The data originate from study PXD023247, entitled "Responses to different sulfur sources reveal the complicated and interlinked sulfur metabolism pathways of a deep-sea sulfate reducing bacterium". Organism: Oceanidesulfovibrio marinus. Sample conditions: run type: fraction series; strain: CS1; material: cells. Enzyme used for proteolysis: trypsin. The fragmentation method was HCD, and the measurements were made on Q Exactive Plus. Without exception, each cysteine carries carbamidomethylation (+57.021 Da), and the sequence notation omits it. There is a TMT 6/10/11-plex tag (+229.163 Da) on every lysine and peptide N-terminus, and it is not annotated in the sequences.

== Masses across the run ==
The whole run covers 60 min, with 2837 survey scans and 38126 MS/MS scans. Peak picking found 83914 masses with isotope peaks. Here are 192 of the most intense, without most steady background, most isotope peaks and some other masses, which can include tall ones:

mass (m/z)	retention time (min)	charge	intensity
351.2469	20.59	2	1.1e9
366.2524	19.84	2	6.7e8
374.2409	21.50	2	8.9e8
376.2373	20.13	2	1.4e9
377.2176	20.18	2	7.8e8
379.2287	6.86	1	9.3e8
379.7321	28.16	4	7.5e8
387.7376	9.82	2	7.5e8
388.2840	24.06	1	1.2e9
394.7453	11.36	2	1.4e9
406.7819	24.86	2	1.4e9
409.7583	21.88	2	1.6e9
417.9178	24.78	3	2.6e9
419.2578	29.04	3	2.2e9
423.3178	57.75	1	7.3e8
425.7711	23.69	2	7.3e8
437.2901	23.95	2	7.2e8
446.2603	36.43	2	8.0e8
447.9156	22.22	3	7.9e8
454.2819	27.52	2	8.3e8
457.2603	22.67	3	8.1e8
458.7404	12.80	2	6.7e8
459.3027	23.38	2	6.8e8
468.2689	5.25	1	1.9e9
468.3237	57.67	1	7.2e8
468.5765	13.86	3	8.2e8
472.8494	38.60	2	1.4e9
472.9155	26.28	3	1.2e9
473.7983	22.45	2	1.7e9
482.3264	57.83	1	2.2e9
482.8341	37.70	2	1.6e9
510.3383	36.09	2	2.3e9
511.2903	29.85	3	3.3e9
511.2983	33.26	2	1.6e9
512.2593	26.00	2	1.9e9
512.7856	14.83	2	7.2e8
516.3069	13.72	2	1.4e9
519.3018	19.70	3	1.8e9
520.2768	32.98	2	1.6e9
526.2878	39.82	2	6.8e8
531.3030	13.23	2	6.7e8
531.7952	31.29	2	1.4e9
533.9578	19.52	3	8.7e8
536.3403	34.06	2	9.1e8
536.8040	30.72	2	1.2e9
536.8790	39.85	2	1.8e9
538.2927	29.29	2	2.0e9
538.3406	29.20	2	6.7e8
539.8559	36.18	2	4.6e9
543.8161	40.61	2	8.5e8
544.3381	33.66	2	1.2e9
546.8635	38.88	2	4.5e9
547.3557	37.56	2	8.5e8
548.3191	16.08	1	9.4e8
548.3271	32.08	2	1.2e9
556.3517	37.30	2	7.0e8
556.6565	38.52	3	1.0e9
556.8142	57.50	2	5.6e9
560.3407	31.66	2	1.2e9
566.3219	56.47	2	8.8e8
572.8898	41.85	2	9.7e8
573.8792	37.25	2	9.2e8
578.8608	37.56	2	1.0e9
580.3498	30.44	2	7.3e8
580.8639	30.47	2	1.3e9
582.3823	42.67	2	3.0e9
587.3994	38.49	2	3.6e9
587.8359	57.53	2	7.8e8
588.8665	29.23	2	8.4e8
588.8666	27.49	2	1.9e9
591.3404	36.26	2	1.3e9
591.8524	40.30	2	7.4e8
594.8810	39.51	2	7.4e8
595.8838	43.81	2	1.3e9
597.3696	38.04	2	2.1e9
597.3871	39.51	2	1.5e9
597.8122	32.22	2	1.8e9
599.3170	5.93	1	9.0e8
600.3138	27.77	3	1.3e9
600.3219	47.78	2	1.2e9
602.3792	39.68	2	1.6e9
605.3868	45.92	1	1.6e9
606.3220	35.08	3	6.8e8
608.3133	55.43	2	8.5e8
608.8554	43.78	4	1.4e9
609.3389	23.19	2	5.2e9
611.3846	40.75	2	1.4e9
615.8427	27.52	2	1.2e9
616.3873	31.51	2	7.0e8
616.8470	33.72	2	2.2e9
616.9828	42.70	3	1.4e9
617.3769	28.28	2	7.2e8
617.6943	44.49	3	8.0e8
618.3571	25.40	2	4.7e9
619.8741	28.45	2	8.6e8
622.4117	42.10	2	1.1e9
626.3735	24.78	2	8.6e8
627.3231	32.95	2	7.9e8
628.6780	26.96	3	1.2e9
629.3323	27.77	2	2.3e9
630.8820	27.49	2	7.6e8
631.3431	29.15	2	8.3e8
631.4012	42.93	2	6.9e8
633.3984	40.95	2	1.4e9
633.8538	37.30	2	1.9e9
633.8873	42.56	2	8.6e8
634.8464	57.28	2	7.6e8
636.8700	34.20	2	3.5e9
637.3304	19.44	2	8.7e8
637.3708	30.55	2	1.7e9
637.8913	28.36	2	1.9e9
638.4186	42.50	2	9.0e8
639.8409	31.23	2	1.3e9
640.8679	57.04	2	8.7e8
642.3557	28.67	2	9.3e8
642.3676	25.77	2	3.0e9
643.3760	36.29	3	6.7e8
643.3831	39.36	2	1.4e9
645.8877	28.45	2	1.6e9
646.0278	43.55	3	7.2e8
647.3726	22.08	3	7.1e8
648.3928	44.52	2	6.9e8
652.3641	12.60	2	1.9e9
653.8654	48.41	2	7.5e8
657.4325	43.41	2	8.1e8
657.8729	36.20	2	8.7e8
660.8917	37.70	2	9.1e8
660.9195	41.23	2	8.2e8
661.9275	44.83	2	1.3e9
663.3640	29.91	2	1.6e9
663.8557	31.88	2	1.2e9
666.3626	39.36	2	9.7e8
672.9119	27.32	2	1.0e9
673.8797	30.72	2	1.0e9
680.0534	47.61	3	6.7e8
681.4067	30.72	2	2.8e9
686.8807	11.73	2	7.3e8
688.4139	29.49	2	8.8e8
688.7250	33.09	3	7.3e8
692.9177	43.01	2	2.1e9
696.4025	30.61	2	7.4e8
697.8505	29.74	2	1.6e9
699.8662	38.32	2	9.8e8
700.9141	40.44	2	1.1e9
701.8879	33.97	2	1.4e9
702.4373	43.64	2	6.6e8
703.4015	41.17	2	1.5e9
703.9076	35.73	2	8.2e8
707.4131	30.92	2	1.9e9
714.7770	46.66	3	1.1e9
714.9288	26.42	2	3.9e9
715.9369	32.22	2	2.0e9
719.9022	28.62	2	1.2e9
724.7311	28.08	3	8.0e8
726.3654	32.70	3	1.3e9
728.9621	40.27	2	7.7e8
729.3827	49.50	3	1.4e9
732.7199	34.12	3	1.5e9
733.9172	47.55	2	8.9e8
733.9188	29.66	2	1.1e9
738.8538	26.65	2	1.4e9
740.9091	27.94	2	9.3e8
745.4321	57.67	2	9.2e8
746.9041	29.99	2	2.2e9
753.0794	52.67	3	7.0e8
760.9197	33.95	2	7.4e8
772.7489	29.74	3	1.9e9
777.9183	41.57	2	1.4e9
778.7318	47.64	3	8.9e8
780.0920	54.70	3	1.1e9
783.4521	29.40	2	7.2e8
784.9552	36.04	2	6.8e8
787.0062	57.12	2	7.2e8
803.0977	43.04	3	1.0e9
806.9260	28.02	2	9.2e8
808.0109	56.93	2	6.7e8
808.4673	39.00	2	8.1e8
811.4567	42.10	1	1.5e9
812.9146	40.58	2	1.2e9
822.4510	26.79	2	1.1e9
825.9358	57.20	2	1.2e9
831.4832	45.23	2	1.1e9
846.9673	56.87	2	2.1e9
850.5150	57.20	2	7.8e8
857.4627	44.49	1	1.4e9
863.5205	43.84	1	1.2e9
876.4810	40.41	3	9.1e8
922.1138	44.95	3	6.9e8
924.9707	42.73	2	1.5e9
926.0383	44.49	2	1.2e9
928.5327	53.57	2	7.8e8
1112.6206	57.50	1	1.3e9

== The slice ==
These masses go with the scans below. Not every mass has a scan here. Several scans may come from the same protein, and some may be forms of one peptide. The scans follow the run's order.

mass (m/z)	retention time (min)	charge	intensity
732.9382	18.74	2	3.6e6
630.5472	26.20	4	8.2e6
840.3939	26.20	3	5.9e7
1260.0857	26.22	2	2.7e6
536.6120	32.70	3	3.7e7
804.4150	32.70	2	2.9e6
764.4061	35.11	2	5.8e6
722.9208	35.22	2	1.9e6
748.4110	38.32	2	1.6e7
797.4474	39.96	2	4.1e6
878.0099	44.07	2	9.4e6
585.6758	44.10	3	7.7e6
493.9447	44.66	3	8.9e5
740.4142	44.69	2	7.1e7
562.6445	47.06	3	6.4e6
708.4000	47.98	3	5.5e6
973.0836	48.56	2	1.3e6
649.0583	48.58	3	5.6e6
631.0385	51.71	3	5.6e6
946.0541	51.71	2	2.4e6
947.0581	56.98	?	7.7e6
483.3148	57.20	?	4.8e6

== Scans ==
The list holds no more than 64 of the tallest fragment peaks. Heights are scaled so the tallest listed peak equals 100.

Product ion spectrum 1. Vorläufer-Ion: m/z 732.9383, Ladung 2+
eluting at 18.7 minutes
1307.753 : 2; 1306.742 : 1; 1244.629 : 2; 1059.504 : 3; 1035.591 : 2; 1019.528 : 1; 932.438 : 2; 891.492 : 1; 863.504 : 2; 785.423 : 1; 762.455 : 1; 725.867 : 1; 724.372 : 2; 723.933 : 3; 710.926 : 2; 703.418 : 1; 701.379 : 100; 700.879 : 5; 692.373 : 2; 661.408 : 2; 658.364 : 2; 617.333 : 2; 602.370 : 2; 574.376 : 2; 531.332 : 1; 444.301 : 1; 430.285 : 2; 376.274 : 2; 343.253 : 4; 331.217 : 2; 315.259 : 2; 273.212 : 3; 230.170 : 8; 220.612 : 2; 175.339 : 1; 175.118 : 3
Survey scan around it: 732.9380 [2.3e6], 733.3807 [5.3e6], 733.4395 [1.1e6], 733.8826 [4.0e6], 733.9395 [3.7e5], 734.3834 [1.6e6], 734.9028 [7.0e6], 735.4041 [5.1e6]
Best hit: LSEKAM[Oxidation]RR
How sure: about even
From: ABC transporter ATP-binding protein (E8L03_19520, A0ABX6NJZ0), if the peptide is right
Peak annotations: y1+ (175.118); intact tag (230.170); a1+ (315.259); y2+ (331.217); b1+ (343.253); b2+ (430.285); a3+ (531.332); p-H2O++ (723.933); y6+ (1035.591)

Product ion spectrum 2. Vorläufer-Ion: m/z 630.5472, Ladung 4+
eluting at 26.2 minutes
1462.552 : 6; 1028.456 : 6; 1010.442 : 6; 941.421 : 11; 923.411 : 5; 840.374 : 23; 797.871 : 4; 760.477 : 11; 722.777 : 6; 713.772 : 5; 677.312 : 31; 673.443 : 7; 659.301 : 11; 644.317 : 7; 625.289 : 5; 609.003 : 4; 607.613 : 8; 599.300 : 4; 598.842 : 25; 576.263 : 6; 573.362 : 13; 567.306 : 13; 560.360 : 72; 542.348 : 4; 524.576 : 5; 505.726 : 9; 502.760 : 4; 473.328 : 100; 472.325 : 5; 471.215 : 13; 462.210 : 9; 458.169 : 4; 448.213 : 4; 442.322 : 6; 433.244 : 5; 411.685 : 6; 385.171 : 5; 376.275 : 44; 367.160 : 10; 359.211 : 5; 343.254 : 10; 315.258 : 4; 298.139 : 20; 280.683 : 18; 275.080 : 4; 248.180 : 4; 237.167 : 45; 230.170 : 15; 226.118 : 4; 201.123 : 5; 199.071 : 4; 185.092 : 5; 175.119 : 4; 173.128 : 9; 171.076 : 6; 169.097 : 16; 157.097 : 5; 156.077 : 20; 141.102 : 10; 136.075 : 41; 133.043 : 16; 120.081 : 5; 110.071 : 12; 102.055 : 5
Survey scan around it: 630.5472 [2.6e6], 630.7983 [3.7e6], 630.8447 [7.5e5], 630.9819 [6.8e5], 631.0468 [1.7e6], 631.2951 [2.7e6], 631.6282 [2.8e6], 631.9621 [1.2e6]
Best hit: ECGTYTSCCGGPAESISPK
How sure: almost certain
From: (Fe-S)-binding protein (E8L03_01895, A0ABX6NAZ3)
Peak annotations: E immonium (102.055); C(cam) immonium (133.043); Y immonium (136.075); int. PA-CO (141.102); int. SP-CO (157.097); int. PA (169.097); int. SI-CO (173.128); int. SP (185.092); int. SI (201.123); int. GPA (226.118); intact tag (230.170); y2++ (237.167); int. CGG (275.080); y3++ (280.683); int. PAE (298.139); b1+ (359.211); y1+ (376.275); int. PAES (385.171); y2+ (473.328); y3-H2O+ (542.348); y3+ (560.360); b3+ (576.263); b4-H2O+ (659.301); y4+ (673.443); b4+ (677.312); y5+ (760.477); b5+ (840.374); b6-H2O+ (923.411); b6+ (941.421); b7-H2O+ (1010.442); b7+ (1028.456); b11+ (1462.552)

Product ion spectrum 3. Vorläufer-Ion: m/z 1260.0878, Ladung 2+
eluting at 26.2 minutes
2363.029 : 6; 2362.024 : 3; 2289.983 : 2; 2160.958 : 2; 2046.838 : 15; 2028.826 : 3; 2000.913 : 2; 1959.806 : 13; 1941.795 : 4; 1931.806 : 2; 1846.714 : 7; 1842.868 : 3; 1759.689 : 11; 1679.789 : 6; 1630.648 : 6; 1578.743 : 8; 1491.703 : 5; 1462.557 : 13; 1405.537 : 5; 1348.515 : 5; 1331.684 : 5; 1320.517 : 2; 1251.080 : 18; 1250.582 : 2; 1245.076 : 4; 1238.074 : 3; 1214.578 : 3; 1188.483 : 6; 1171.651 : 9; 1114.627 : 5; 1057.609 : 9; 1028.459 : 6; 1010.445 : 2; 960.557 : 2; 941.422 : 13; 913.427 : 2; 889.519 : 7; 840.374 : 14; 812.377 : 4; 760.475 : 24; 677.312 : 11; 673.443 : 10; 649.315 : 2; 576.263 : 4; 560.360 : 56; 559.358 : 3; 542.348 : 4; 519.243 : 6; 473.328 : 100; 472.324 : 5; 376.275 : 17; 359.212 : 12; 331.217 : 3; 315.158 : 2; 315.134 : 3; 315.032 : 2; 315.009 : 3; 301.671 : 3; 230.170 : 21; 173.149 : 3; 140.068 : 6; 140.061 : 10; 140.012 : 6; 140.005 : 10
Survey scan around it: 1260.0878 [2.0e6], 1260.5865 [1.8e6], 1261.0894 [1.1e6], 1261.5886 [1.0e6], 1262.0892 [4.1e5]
Same neutral mass as scan 2, at another charge and at about the same time. The peaks in common include that scan's b6+, b7+, b11+, y1+, y2+, y3+, y4+ and y5+.
Best hit: ECGTYTSCCGGPAESISPK
How sure: almost certain
From: (Fe-S)-binding protein (E8L03_01895, A0ABX6NAZ3)
Peak annotations: intact tag (230.170); a1+ (331.217); b1+ (359.212); y1+ (376.275); y2+ (473.328); b2+ (519.243); y3-H2O+ (542.348); y3+ (560.360); b3+ (576.263); a4+ (649.315); y4+ (673.443); b4+ (677.312); y5+ (760.475); a5+ (812.377); b5+ (840.374); y6+ (889.519); a6+ (913.427); b6+ (941.422); y7+ (960.557); b7-H2O+ (1010.445); b7+ (1028.459); y8+ (1057.609); y9+ (1114.627); y10+ (1171.651); b8+ (1188.483); p-H2O++ (1251.080); a9+ (1320.517); y11+ (1331.684); b9+ (1348.515); b10+ (1405.537); b11+ (1462.557); y12+ (1491.703); y13+ (1578.743); b13+ (1630.648); y14+ (1679.789); b14+ (1759.689); y15+ (1842.868); b15+ (1846.714); a16+ (1931.806); b16-H2O+ (1941.795); b16+ (1959.806); y17+ (2000.913); b17-H2O+ (2028.826); b17+ (2046.838); y18+ (2160.958)

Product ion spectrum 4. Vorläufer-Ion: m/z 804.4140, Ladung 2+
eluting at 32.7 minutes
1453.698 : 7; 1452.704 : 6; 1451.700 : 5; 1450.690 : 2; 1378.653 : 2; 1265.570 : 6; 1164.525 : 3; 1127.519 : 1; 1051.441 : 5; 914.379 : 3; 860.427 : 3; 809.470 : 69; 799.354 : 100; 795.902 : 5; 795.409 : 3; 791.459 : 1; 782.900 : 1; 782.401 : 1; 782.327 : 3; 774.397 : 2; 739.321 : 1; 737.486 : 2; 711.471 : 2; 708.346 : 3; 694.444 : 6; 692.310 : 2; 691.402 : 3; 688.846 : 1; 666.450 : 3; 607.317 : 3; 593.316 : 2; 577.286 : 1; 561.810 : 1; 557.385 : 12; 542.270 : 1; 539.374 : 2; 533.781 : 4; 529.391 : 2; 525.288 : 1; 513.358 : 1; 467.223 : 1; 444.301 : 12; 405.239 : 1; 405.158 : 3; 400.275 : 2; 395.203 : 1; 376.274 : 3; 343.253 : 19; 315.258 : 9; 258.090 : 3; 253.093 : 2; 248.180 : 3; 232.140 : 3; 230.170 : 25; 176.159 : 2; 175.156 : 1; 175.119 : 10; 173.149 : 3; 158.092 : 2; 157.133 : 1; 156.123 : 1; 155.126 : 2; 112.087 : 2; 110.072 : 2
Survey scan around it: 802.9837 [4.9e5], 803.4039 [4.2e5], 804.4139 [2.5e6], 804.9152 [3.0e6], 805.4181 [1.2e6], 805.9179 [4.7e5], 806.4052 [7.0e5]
Best hit: LTLHDPCFYGR
How sure: almost certain
From: (Fe-S)-binding protein (E8L03_01895, A0ABX6NAZ3)
Peak annotations: H immonium (110.072); R-NH3 immonium (112.087); y1-NH3+ (158.092); y1+ (175.119); intact tag (230.170); y2+ (232.140); int. HD (253.093); int. PC (258.090); a1+ (315.258); b1+ (343.253); y3+ (395.203); int. PCF (405.158); b5++ (405.239); b2+ (444.301); int. TLHD (467.223); a3+ (529.391); b7++ (533.781); b3-H2O+ (539.374); y4+ (542.270); b3+ (557.385); b8++ (607.317); a4+ (666.450); b9++ (688.846); b4+ (694.444); b10-H2O++ (708.346); y6-NH3+ (782.327); b5-H2O+ (791.459); p-H2O++ (795.409); p-NH3++ (795.902); y6+ (799.354); b5+ (809.470); y7+ (914.379); y8+ (1051.441); y9+ (1164.525); y10+ (1265.570)

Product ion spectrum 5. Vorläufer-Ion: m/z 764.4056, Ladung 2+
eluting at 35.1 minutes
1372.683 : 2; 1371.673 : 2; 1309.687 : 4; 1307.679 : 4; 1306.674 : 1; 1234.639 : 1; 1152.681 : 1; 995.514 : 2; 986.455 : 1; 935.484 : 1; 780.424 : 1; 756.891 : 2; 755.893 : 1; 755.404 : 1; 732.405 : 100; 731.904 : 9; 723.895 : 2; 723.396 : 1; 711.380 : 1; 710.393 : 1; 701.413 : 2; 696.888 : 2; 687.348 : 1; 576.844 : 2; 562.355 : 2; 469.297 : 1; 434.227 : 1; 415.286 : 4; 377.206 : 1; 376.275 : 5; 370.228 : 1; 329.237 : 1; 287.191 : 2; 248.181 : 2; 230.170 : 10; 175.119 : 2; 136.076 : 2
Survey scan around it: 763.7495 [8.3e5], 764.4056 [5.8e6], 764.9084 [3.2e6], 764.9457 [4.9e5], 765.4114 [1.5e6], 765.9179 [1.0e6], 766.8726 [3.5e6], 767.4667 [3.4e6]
Best hit: GM[Oxidation]VNTW[Dioxidation]WK
How sure: about even
From: (Fe-S)-binding protein (E8L03_01895, A0ABX6NAZ3), if the peptide is right
Peak annotations: intact tag (230.170); b1+ (287.191); b2-CH4SO+ (370.228); y1+ (376.275); b2+ (434.227); b3-CH4SO+ (469.297); y2+ (562.355); p-CH4SO++ (732.405); p-H2O++ (755.404); p-NH3++ (755.893); y3+ (780.424); y5+ (995.514)

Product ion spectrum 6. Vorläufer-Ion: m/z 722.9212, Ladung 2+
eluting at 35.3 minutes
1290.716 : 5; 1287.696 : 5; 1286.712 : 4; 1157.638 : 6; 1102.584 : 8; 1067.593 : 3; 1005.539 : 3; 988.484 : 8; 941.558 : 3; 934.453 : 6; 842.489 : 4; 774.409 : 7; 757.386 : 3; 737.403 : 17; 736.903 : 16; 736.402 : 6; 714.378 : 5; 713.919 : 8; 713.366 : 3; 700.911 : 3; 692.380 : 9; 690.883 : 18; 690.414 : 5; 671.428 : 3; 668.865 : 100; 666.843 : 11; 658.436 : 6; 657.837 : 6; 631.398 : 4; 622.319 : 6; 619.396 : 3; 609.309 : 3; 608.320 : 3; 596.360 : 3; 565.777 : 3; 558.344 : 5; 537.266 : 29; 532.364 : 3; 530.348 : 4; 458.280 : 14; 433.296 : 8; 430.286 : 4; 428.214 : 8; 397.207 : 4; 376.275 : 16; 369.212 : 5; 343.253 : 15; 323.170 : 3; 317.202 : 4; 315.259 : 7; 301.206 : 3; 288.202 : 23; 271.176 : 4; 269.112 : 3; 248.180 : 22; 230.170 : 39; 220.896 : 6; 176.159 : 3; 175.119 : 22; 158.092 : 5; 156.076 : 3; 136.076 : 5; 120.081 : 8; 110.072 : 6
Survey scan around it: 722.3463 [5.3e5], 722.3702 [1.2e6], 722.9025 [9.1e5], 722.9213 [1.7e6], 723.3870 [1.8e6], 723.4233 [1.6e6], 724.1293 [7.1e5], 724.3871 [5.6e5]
Best hit: LSQLGGGVSELR
How sure: almost certain
From: MFS transporter (E8L03_13340, A0ABX6NGV4)
Peak annotations: y1-NH3+ (158.092); y1+ (175.119); intact tag (230.170); y2-NH3+ (271.176); y2+ (288.202); a1+ (315.259); b1+ (343.253); b2+ (430.286); a3+ (530.348); b3+ (558.344); b4+ (671.428); p-H2O++ (713.919); y8-NH3+ (757.386); y8+ (774.409); b7+ (842.489); b8+ (941.558); y11+ (1102.584); b10+ (1157.638)

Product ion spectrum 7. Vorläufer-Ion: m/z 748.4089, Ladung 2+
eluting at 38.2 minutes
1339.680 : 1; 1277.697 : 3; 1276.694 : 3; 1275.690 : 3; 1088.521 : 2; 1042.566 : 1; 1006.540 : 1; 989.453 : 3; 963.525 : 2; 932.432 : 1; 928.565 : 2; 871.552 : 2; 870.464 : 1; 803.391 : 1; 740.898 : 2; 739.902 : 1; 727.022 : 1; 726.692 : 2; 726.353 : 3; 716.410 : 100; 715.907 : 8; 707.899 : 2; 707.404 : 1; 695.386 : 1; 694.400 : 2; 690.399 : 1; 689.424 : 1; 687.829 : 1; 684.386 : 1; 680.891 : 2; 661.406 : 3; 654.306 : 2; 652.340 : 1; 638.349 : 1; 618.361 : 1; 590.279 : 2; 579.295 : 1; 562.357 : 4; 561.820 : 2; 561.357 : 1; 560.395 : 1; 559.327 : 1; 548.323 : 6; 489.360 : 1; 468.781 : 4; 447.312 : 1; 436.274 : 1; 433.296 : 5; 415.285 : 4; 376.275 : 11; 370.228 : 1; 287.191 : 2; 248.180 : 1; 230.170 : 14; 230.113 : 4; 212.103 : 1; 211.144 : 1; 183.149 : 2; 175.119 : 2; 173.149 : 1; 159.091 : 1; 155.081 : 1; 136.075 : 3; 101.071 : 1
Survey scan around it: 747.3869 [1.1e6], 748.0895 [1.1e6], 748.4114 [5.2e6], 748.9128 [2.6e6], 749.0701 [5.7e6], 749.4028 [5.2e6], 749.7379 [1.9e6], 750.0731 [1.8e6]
Best hit: GM[Oxidation]VNTWWK
How sure: highly likely
From: (Fe-S)-binding protein (E8L03_01895, A0ABX6NAZ3)
Peak annotations: W immonium (159.091); intact tag (230.170); b1+ (287.191); b2-CH4SO+ (370.228); y1+ (376.275); y2+ (562.357); b5-CH4SO+ (684.386); p-CH4SO++ (716.410); p-NH3++ (739.902); b6-CH4SO+ (870.464); y5+ (963.525)
Probably co-isolated: VGNGMDEGVTQGPLIDGK/3 at m/z 749.07, with y2+ (433.296); y3+ (548.323); y4+ (661.406); b6+ (803.391); y7+ (928.565); b7+ (932.432); b8+ (989.453); b9+ (1088.521)

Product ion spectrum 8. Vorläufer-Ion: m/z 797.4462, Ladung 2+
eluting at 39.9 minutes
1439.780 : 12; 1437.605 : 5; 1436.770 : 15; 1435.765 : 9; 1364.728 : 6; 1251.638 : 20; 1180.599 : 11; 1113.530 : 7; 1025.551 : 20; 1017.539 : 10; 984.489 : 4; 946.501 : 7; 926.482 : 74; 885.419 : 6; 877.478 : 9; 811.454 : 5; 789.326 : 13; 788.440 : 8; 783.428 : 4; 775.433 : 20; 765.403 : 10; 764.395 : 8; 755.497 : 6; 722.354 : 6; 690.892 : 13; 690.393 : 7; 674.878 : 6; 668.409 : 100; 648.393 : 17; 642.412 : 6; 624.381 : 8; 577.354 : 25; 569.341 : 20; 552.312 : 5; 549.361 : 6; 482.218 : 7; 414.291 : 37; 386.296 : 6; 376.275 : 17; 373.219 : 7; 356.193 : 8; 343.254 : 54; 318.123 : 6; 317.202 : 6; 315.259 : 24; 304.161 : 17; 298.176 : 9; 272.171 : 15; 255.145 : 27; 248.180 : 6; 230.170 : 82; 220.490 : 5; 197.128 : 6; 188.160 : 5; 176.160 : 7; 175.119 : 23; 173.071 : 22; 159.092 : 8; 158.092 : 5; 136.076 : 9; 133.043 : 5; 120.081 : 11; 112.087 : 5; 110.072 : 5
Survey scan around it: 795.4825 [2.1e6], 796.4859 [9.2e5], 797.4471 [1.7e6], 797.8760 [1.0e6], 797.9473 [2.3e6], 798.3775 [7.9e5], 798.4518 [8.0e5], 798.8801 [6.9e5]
Best hit: LAYAYDVPVTPR
How sure: almost certain
From: FAD-binding PCMH-type domain-containing protein (DQK91_10955, A0A6P1ZG04)
Peak annotations: R-NH3 immonium (112.087); Y immonium (136.076); y1-NH3+ (158.092); y1+ (175.119); int. VP (197.128); intact tag (230.170); y2-NH3+ (255.145); y2+ (272.171); int. PVT (298.176); a1+ (315.259); b1+ (343.254); y3-NH3+ (356.193); y3+ (373.219); a2+ (386.296); b2+ (414.291); a3+ (549.361); y5-NH3+ (552.312); y5+ (569.341); b3+ (577.354); b4+ (648.393); y6+ (668.409); y7+ (783.428); p-H2O++ (788.440); b5+ (811.454); b6+ (926.482); y8+ (946.501); y9+ (1017.539); b7+ (1025.551); y10+ (1180.599); y11+ (1251.638)

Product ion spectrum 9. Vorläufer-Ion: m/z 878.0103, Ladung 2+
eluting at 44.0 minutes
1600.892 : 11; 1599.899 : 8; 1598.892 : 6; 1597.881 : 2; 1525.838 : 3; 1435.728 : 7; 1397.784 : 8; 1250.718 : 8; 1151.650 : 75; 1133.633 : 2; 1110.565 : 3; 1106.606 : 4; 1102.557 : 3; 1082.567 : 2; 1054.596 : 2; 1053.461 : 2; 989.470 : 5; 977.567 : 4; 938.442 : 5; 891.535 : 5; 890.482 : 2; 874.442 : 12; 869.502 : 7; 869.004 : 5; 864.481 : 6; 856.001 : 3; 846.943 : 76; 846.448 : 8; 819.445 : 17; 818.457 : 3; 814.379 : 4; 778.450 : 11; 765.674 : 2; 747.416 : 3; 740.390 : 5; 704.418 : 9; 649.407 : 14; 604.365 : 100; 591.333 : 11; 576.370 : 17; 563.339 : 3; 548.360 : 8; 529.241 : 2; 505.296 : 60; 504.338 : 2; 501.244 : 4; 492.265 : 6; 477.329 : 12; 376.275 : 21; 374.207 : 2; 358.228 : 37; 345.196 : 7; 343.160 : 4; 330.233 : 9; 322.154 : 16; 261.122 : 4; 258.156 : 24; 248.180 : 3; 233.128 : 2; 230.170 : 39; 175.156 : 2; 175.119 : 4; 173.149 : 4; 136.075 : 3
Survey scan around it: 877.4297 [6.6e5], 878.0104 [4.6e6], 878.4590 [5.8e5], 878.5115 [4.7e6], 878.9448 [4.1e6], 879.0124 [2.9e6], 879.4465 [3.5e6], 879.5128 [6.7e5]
Best hit: QFVPYIETATK
How sure: almost certain
From: (Fe-S)-binding protein (E8L03_01895, A0ABX6NAZ3)
Peak annotations: Y immonium (136.075); intact tag (230.170); int. PY-CO (233.128); int. PY (261.122); a1+ (330.233); b1+ (358.228); int. PYI (374.207); y1+ (376.275); b2+ (505.296); y3+ (548.360); a3+ (576.370); b3+ (604.365); y4+ (649.407); y5+ (778.450); b5+ (864.481); p-H2O++ (869.004); p-H2O++ isotope (869.502); y6+ (891.535); b6+ (977.567); y7+ (1054.596); b7+ (1106.606); y8-H2O+ (1133.633); y8+ (1151.650); y9+ (1250.718); y10+ (1397.784)

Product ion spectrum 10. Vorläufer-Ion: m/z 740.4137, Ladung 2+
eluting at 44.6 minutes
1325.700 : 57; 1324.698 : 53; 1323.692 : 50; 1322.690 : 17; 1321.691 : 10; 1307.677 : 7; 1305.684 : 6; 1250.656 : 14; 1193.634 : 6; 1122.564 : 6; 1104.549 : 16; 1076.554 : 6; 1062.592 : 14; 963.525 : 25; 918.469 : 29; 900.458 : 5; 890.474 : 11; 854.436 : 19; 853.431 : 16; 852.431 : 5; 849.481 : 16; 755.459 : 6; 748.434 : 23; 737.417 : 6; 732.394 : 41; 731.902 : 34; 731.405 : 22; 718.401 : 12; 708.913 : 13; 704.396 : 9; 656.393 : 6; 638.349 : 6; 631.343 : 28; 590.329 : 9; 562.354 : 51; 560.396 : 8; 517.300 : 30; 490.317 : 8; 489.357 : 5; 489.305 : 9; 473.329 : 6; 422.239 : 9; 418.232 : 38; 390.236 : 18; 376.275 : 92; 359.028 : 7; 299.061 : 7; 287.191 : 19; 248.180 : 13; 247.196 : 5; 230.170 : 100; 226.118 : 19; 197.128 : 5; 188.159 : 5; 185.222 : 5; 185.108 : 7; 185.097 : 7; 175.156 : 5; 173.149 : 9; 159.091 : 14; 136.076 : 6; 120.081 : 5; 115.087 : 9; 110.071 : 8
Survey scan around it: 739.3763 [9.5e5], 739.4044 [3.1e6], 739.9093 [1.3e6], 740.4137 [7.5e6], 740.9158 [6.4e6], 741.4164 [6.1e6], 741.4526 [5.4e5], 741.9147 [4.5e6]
Compared with scan 7, this peptide measures about 15.99 Da lighter. The peaks in common include that scan's b1+, y1+, y2+ and y5+.
Best hit: GMVNTWWK
How sure: almost certain
From: (Fe-S)-binding protein (E8L03_01895, A0ABX6NAZ3)
Peak annotations: W immonium (159.091); intact tag (230.170); b1+ (287.191); y1+ (376.275); a2+ (390.236); b2+ (418.232); a3+ (489.305); b3+ (517.300); y2+ (562.354); b4+ (631.343); a5+ (704.396); p-H2O++ (731.405); p-NH3++ (731.902); b5+ (732.394); y3+ (748.434); y4+ (849.481); a6+ (890.474); b6-H2O+ (900.458); b6+ (918.469); y5+ (963.525); y6+ (1062.592); a7+ (1076.554); b7+ (1104.549); y7+ (1193.634)

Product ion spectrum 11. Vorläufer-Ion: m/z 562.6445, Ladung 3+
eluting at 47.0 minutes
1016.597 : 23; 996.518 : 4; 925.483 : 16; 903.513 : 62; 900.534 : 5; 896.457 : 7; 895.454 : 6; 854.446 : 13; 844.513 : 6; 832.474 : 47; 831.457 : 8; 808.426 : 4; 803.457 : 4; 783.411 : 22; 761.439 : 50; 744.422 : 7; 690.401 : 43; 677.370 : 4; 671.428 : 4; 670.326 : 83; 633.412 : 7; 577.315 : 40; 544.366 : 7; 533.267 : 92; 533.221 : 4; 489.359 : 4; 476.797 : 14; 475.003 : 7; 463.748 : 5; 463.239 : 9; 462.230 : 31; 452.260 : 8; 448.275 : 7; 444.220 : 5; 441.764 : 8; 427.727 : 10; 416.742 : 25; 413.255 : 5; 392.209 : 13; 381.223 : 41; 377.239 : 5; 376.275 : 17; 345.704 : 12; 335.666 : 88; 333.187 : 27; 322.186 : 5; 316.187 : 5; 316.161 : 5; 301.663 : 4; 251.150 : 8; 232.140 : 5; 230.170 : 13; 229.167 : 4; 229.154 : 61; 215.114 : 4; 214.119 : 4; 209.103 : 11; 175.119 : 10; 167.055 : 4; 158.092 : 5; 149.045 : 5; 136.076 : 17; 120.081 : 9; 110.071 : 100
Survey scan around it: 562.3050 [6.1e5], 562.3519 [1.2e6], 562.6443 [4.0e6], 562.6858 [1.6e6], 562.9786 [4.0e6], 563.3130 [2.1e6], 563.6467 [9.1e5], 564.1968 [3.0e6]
Best hit: FAELAAALHAETGR
How sure: almost certain
From: Glycosyltransferase family 9 protein (E8L03_13900, A0ABX6NJQ9)
Peak annotations: H immonium (110.071); F immonium (120.081); y1-NH3+ (158.092); y1+ (175.119); int. HA (209.103); int. AAA (214.119); y2-NH3+ (215.114); intact tag (230.170); y2+ (232.140); int. LH (251.150); y3-NH3+ (316.161); int. ALH (322.186); y3+ (333.187); y6++ (335.666); b1+ (377.239); y7++ (392.209); y8++ (427.727); y4-H2O+ (444.220); b2+ (448.275); y4+ (462.230); y5+ (533.267); b3+ (577.315); y6+ (670.326); b11++ (677.370); b4+ (690.401); b5+ (761.439); y7+ (783.411); b6+ (832.474); y8+ (854.446); b7+ (903.513); y9+ (925.483); y10+ (996.518); b8+ (1016.597)

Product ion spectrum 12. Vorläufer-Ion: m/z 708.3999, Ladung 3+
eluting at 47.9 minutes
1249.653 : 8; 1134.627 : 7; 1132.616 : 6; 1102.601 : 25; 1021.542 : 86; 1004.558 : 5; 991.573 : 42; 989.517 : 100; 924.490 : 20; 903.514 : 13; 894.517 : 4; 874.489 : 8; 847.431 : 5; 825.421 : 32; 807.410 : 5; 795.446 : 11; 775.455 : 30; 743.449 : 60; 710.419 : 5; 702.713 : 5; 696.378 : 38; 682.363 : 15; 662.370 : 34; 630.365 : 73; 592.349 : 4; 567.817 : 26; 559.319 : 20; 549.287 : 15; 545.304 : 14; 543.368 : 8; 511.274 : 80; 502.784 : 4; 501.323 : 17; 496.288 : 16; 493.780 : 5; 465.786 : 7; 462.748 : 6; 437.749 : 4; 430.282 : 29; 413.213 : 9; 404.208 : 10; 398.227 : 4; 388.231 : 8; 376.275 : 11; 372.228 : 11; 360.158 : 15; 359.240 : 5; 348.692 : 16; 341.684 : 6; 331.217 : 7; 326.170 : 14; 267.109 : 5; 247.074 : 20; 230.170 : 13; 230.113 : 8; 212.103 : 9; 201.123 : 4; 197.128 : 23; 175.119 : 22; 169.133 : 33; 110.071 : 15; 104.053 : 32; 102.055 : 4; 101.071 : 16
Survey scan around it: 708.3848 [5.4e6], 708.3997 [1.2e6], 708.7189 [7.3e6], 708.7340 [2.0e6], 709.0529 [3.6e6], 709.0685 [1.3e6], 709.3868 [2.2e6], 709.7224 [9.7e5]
Best hit: FGDLLQTQPVIHGLAER
How sure: almost certain
From: Glycosyltransferase family 9 protein (E8L03_13900, A0ABX6NJQ9)
Peak annotations: Q immonium (101.071); E immonium (102.055); H immonium (110.071); y1+ (175.119); intact tag (230.170); y6++ (341.684); y7++ (398.227); y9++ (496.288); y5+ (545.304); b3+ (549.287); b4+ (662.370); y6+ (682.363); b5+ (775.455); y7+ (795.446); y8+ (894.517); b6+ (903.514); y9+ (991.573); b7+ (1004.558); y10-NH3+ (1102.601); b8+ (1132.616)
Probably co-isolated: TVAELMDLPVEHEAALR/3 at m/z 708.38, with y3+ (359.240); b3+ (501.323); y5+ (559.319); b4+ (630.365); y6+ (696.378); b5+ (743.449); y7+ (825.421); b6+ (874.489); y8+ (924.490); b7+ (989.517); y9+ (1021.542); y10+ (1134.627); y11+ (1249.653)

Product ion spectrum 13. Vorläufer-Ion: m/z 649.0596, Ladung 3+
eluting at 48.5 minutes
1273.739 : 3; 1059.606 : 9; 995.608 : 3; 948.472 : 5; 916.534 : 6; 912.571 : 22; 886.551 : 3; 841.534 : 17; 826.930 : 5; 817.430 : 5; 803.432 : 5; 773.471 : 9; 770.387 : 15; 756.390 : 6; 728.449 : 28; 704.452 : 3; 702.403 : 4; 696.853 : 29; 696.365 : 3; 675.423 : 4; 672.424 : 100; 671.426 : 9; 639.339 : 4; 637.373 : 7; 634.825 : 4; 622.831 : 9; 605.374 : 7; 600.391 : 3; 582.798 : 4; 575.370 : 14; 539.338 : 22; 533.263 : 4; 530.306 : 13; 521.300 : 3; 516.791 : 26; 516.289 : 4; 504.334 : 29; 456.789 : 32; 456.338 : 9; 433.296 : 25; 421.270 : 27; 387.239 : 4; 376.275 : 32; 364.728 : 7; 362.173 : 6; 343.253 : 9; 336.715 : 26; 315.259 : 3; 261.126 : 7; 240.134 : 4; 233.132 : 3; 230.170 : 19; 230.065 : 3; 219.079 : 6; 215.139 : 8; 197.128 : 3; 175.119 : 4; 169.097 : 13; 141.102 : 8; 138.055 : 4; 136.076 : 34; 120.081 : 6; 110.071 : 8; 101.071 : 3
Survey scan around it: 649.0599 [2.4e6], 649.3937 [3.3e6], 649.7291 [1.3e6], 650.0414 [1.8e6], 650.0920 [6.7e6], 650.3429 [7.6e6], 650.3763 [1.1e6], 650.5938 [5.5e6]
Best hit: LISGAGLAM[Oxidation]LTPAAGK
How sure: about even
Competing matches: LLSGAGLAM[Oxidation]LTPAAGK (about even)
I/L variants: identical fragment masses.
From: (Fe-S)-binding protein (E8L03_01895, A0ABX6NAZ3)
Peak annotations (best match): int. PA-CO (141.102); int. PA (169.097); int. LT-H2O (197.128); int. LT (215.139); int. AM[Oxidation] (219.079); intact tag (230.170); int. M[Oxidation]L-CO (233.132); int. PAA (240.134); int. M[Oxidation]L (261.126); a1+ (315.259); y5++ (336.715); b1+ (343.253); int. M[Oxidation]LT (362.173); y1+ (376.275); y6++ (387.239); y2+ (433.296); b2+ (456.338); y3+ (504.334); y4+ (575.370); b4+ (600.391); b5+ (671.426); y5+ (672.424); b6+ (728.449); y6+ (773.471); b7+ (841.534); y7+ (886.551); b8+ (912.571); b9-CH4SO+ (995.608); b9+ (1059.606); b11+ (1273.739)

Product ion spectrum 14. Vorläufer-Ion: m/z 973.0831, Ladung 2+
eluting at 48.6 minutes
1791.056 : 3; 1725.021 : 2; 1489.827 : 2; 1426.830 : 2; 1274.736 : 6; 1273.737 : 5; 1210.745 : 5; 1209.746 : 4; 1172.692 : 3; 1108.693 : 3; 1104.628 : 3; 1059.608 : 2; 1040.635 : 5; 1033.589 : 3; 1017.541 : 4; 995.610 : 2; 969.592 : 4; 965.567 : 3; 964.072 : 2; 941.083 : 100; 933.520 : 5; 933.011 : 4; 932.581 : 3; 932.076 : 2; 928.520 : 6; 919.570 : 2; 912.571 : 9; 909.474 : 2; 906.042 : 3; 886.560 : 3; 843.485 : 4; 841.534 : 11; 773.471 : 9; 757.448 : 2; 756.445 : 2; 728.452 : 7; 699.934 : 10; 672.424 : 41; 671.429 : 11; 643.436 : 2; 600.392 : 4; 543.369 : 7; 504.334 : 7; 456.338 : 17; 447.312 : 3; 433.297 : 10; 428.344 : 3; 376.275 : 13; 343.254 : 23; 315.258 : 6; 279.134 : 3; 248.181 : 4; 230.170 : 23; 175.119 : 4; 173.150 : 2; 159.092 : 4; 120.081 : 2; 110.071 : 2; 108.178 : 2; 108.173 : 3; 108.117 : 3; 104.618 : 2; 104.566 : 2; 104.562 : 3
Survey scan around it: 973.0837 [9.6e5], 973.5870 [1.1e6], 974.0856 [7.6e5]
Best hit: LISGAGLAM[Oxidation]LTPAAGK
How sure: about even
Competing matches: LLSGAGLAM[Oxidation]LTPAAGK (about even)
I/L variants: identical fragment masses.
From: (Fe-S)-binding protein (E8L03_01895, A0ABX6NAZ3)
Peak annotations (best match): intact tag (230.170); a1+ (315.258); b1+ (343.254); y1+ (376.275); a2+ (428.344); y2+ (433.297); b2+ (456.338); y3+ (504.334); b3+ (543.369); b4+ (600.392); a5+ (643.436); b5+ (671.429); y5+ (672.424); b6+ (728.452); y6-NH3+ (756.445); y6+ (773.471); b7+ (841.534); y7+ (886.560); b8+ (912.571); p-CH4SO++ (941.083); p-H2O++ (964.072); y8-CH4SO+ (969.592); b9-CH4SO+ (995.610); y8+ (1033.589); y9-CH4SO+ (1040.635); b9+ (1059.608); y9+ (1104.628); b10-CH4SO+ (1108.693); b10+ (1172.692); b11-CH4SO+ (1209.746); b11-CH4SO+ isotope (1210.745); b11+ (1273.737); y11+ (1274.736); y14+ (1489.827)

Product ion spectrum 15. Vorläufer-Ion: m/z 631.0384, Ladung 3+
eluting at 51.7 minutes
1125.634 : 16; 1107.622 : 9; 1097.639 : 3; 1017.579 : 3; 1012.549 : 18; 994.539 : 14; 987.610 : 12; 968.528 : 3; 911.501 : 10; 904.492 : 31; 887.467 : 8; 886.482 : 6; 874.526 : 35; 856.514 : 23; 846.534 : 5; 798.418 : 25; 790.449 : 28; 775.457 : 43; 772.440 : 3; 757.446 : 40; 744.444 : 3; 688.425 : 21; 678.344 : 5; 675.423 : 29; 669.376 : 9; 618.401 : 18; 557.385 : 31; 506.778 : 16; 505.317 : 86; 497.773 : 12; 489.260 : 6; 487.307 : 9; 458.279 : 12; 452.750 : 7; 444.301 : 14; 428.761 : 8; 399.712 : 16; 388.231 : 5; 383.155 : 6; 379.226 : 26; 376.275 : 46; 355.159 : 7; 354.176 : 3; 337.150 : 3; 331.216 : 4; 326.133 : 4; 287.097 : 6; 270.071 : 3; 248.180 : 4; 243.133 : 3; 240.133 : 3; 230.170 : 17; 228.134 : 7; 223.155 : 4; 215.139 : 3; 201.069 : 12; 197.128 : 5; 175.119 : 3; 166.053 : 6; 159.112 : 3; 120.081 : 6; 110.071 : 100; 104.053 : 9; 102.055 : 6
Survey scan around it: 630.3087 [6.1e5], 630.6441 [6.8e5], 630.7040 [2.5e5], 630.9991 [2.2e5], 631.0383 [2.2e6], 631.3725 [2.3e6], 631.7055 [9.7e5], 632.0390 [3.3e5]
Best hit: TLIMSVINN[Deamidated]GIEK
How sure: almost certain
From: TetR/AcrR family transcriptional regulator (DQK91_10310, A0A6P1ZGU6)
Peak annotations: E immonium (102.055); M immonium (104.053); int. IE-CO (215.139); int. IN (228.134); intact tag (230.170); int. IE (243.133); int. NN[Deamidated]G (287.097); b1+ (331.216); y1+ (376.275); b2+ (444.301); y6++ (452.750); y2-H2O+ (487.307); y2+ (505.317); b3+ (557.385); y3+ (618.401); y4+ (675.423); b4+ (688.425); b5-H2O+ (757.446); y5-H2O+ (772.440); b5+ (775.457); y5+ (790.449); a6+ (846.534); b6-H2O+ (856.514); b6+ (874.526); y6-H2O+ (886.482); y6-NH3+ (887.467); y6+ (904.492); b7+ (987.610); y7+ (1017.579)

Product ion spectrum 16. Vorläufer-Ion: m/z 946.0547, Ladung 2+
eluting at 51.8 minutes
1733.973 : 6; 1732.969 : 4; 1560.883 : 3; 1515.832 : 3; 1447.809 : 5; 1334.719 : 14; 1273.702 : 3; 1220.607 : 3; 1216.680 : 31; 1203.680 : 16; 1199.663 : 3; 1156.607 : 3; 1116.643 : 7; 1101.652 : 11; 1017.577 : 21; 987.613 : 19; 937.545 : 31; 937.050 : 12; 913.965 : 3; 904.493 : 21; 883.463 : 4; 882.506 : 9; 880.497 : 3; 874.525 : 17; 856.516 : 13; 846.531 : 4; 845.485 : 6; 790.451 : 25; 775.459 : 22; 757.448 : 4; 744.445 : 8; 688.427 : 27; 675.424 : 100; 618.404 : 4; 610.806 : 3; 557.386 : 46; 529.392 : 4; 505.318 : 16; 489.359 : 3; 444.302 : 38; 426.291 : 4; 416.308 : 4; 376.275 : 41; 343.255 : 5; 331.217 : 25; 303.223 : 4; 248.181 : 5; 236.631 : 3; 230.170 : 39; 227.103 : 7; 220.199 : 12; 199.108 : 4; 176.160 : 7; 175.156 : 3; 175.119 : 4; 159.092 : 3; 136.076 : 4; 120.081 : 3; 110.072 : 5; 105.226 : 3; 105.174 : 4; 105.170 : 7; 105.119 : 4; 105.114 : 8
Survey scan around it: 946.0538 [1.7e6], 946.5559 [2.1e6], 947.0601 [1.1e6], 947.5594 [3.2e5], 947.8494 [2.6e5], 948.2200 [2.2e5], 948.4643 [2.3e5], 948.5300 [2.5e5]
Same neutral mass as scan 15, at another charge and at about the same time. The peaks in common include that scan's b7+, y1+, y2+, y3+, y4+, y5+, y6+ and y7+.
Best hit: TLIMSVINN[Deamidated]GIEK
How sure: almost certain
From: TetR/AcrR family transcriptional regulator (DQK91_10310, A0A6P1ZGU6)
Peak annotations: intact tag (230.170); a1+ (303.223); b1+ (331.217); y1+ (376.275); a2+ (416.308); b2-H2O+ (426.291); b2+ (444.302); y2+ (505.318); a3+ (529.392); b3+ (557.386); y3+ (618.404); y4+ (675.424); b4+ (688.427); b5-H2O+ (757.448); b5+ (775.459); y5+ (790.451); a6+ (846.531); b6-H2O+ (856.516); b6+ (874.525); y6+ (904.493); p-H2O++ (937.050); p-NH3++ (937.545); b7+ (987.613); y7+ (1017.577); b8+ (1101.652); y8+ (1116.643); b9-NH3+ (1199.663); y9+ (1203.680); b9+ (1216.680); b10+ (1273.702); y10+ (1334.719); y11+ (1447.809); b12+ (1515.832); y12+ (1560.883)

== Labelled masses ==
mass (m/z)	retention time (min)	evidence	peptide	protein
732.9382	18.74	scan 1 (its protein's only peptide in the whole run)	LSEKAM[Oxidation]RR (uncertain)	ABC transporter ATP-binding protein (A0ABX6NJZ0), if the peptide is right (rests on one peptide)
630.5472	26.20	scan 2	ECGTYTSCCGGPAESISPK	(Fe-S)-binding protein (A0ABX6NAZ3)
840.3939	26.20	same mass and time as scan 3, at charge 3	ECGTYTSCCGGPAESISPK	(Fe-S)-binding protein (A0ABX6NAZ3)
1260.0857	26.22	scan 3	ECGTYTSCCGGPAESISPK	(Fe-S)-binding protein (A0ABX6NAZ3)
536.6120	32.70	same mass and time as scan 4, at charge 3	LTLHDPCFYGR	(Fe-S)-binding protein (A0ABX6NAZ3)
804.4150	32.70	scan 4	LTLHDPCFYGR	(Fe-S)-binding protein (A0ABX6NAZ3)
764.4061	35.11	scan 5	GM[Oxidation]VNTW[Dioxidation]WK (only a guess)	(Fe-S)-binding protein (A0ABX6NAZ3), if the peptide is right
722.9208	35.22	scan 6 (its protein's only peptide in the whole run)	LSQLGGGVSELR	MFS transporter (A0ABX6NGV4) (rests on one peptide)
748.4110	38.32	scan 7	GM[Oxidation]VNTWWK	(Fe-S)-binding protein (A0ABX6NAZ3)
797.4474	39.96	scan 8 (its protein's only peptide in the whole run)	LAYAYDVPVTPR	FAD-binding PCMH-type domain-containing protein (A0A6P1ZG04) (rests on one peptide)
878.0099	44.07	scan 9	QFVPYIETATK	(Fe-S)-binding protein (A0ABX6NAZ3)
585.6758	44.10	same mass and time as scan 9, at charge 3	QFVPYIETATK	(Fe-S)-binding protein (A0ABX6NAZ3)
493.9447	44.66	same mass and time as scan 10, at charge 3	GMVNTWWK	(Fe-S)-binding protein (A0ABX6NAZ3)
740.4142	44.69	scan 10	GMVNTWWK	(Fe-S)-binding protein (A0ABX6NAZ3)
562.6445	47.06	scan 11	FAELAAALHAETGR	Glycosyltransferase family 9 protein (A0ABX6NJQ9)
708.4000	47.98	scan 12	FGDLLQTQPVIHGLAER	Glycosyltransferase family 9 protein (A0ABX6NJQ9)
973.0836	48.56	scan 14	LISGAGLAM[Oxidation]LTPAAGK (I or L uncertain)	(Fe-S)-binding protein (A0ABX6NAZ3)
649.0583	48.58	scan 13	LISGAGLAM[Oxidation]LTPAAGK (I or L uncertain)	(Fe-S)-binding protein (A0ABX6NAZ3)
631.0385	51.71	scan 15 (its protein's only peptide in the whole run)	TLIMSVINN[Deamidated]GIEK	TetR/AcrR family transcriptional regulator (A0A6P1ZGU6) (rests on one peptide)
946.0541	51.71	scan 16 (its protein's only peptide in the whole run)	TLIMSVINN[Deamidated]GIEK	TetR/AcrR family transcriptional regulator (A0A6P1ZGU6) (rests on one peptide)
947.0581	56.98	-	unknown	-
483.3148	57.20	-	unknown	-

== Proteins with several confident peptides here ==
- Scans 2, 3, 4, 7, 9, 10, 13 and 14: 5 peptides of (Fe-S)-binding protein (E8L03_01895, A0ABX6NAZ3). These scans cover residues 27-34, 53-63, 86-101, 207-217 and 241-259 of its 308 residues. Scan 5 may belong here too.
- Scans 11 and 12: 2 peptides of Glycosyltransferase family 9 protein (E8L03_13900, A0ABX6NJQ9). These scans cover residues 11-27 and 220-233 of its 545 residues.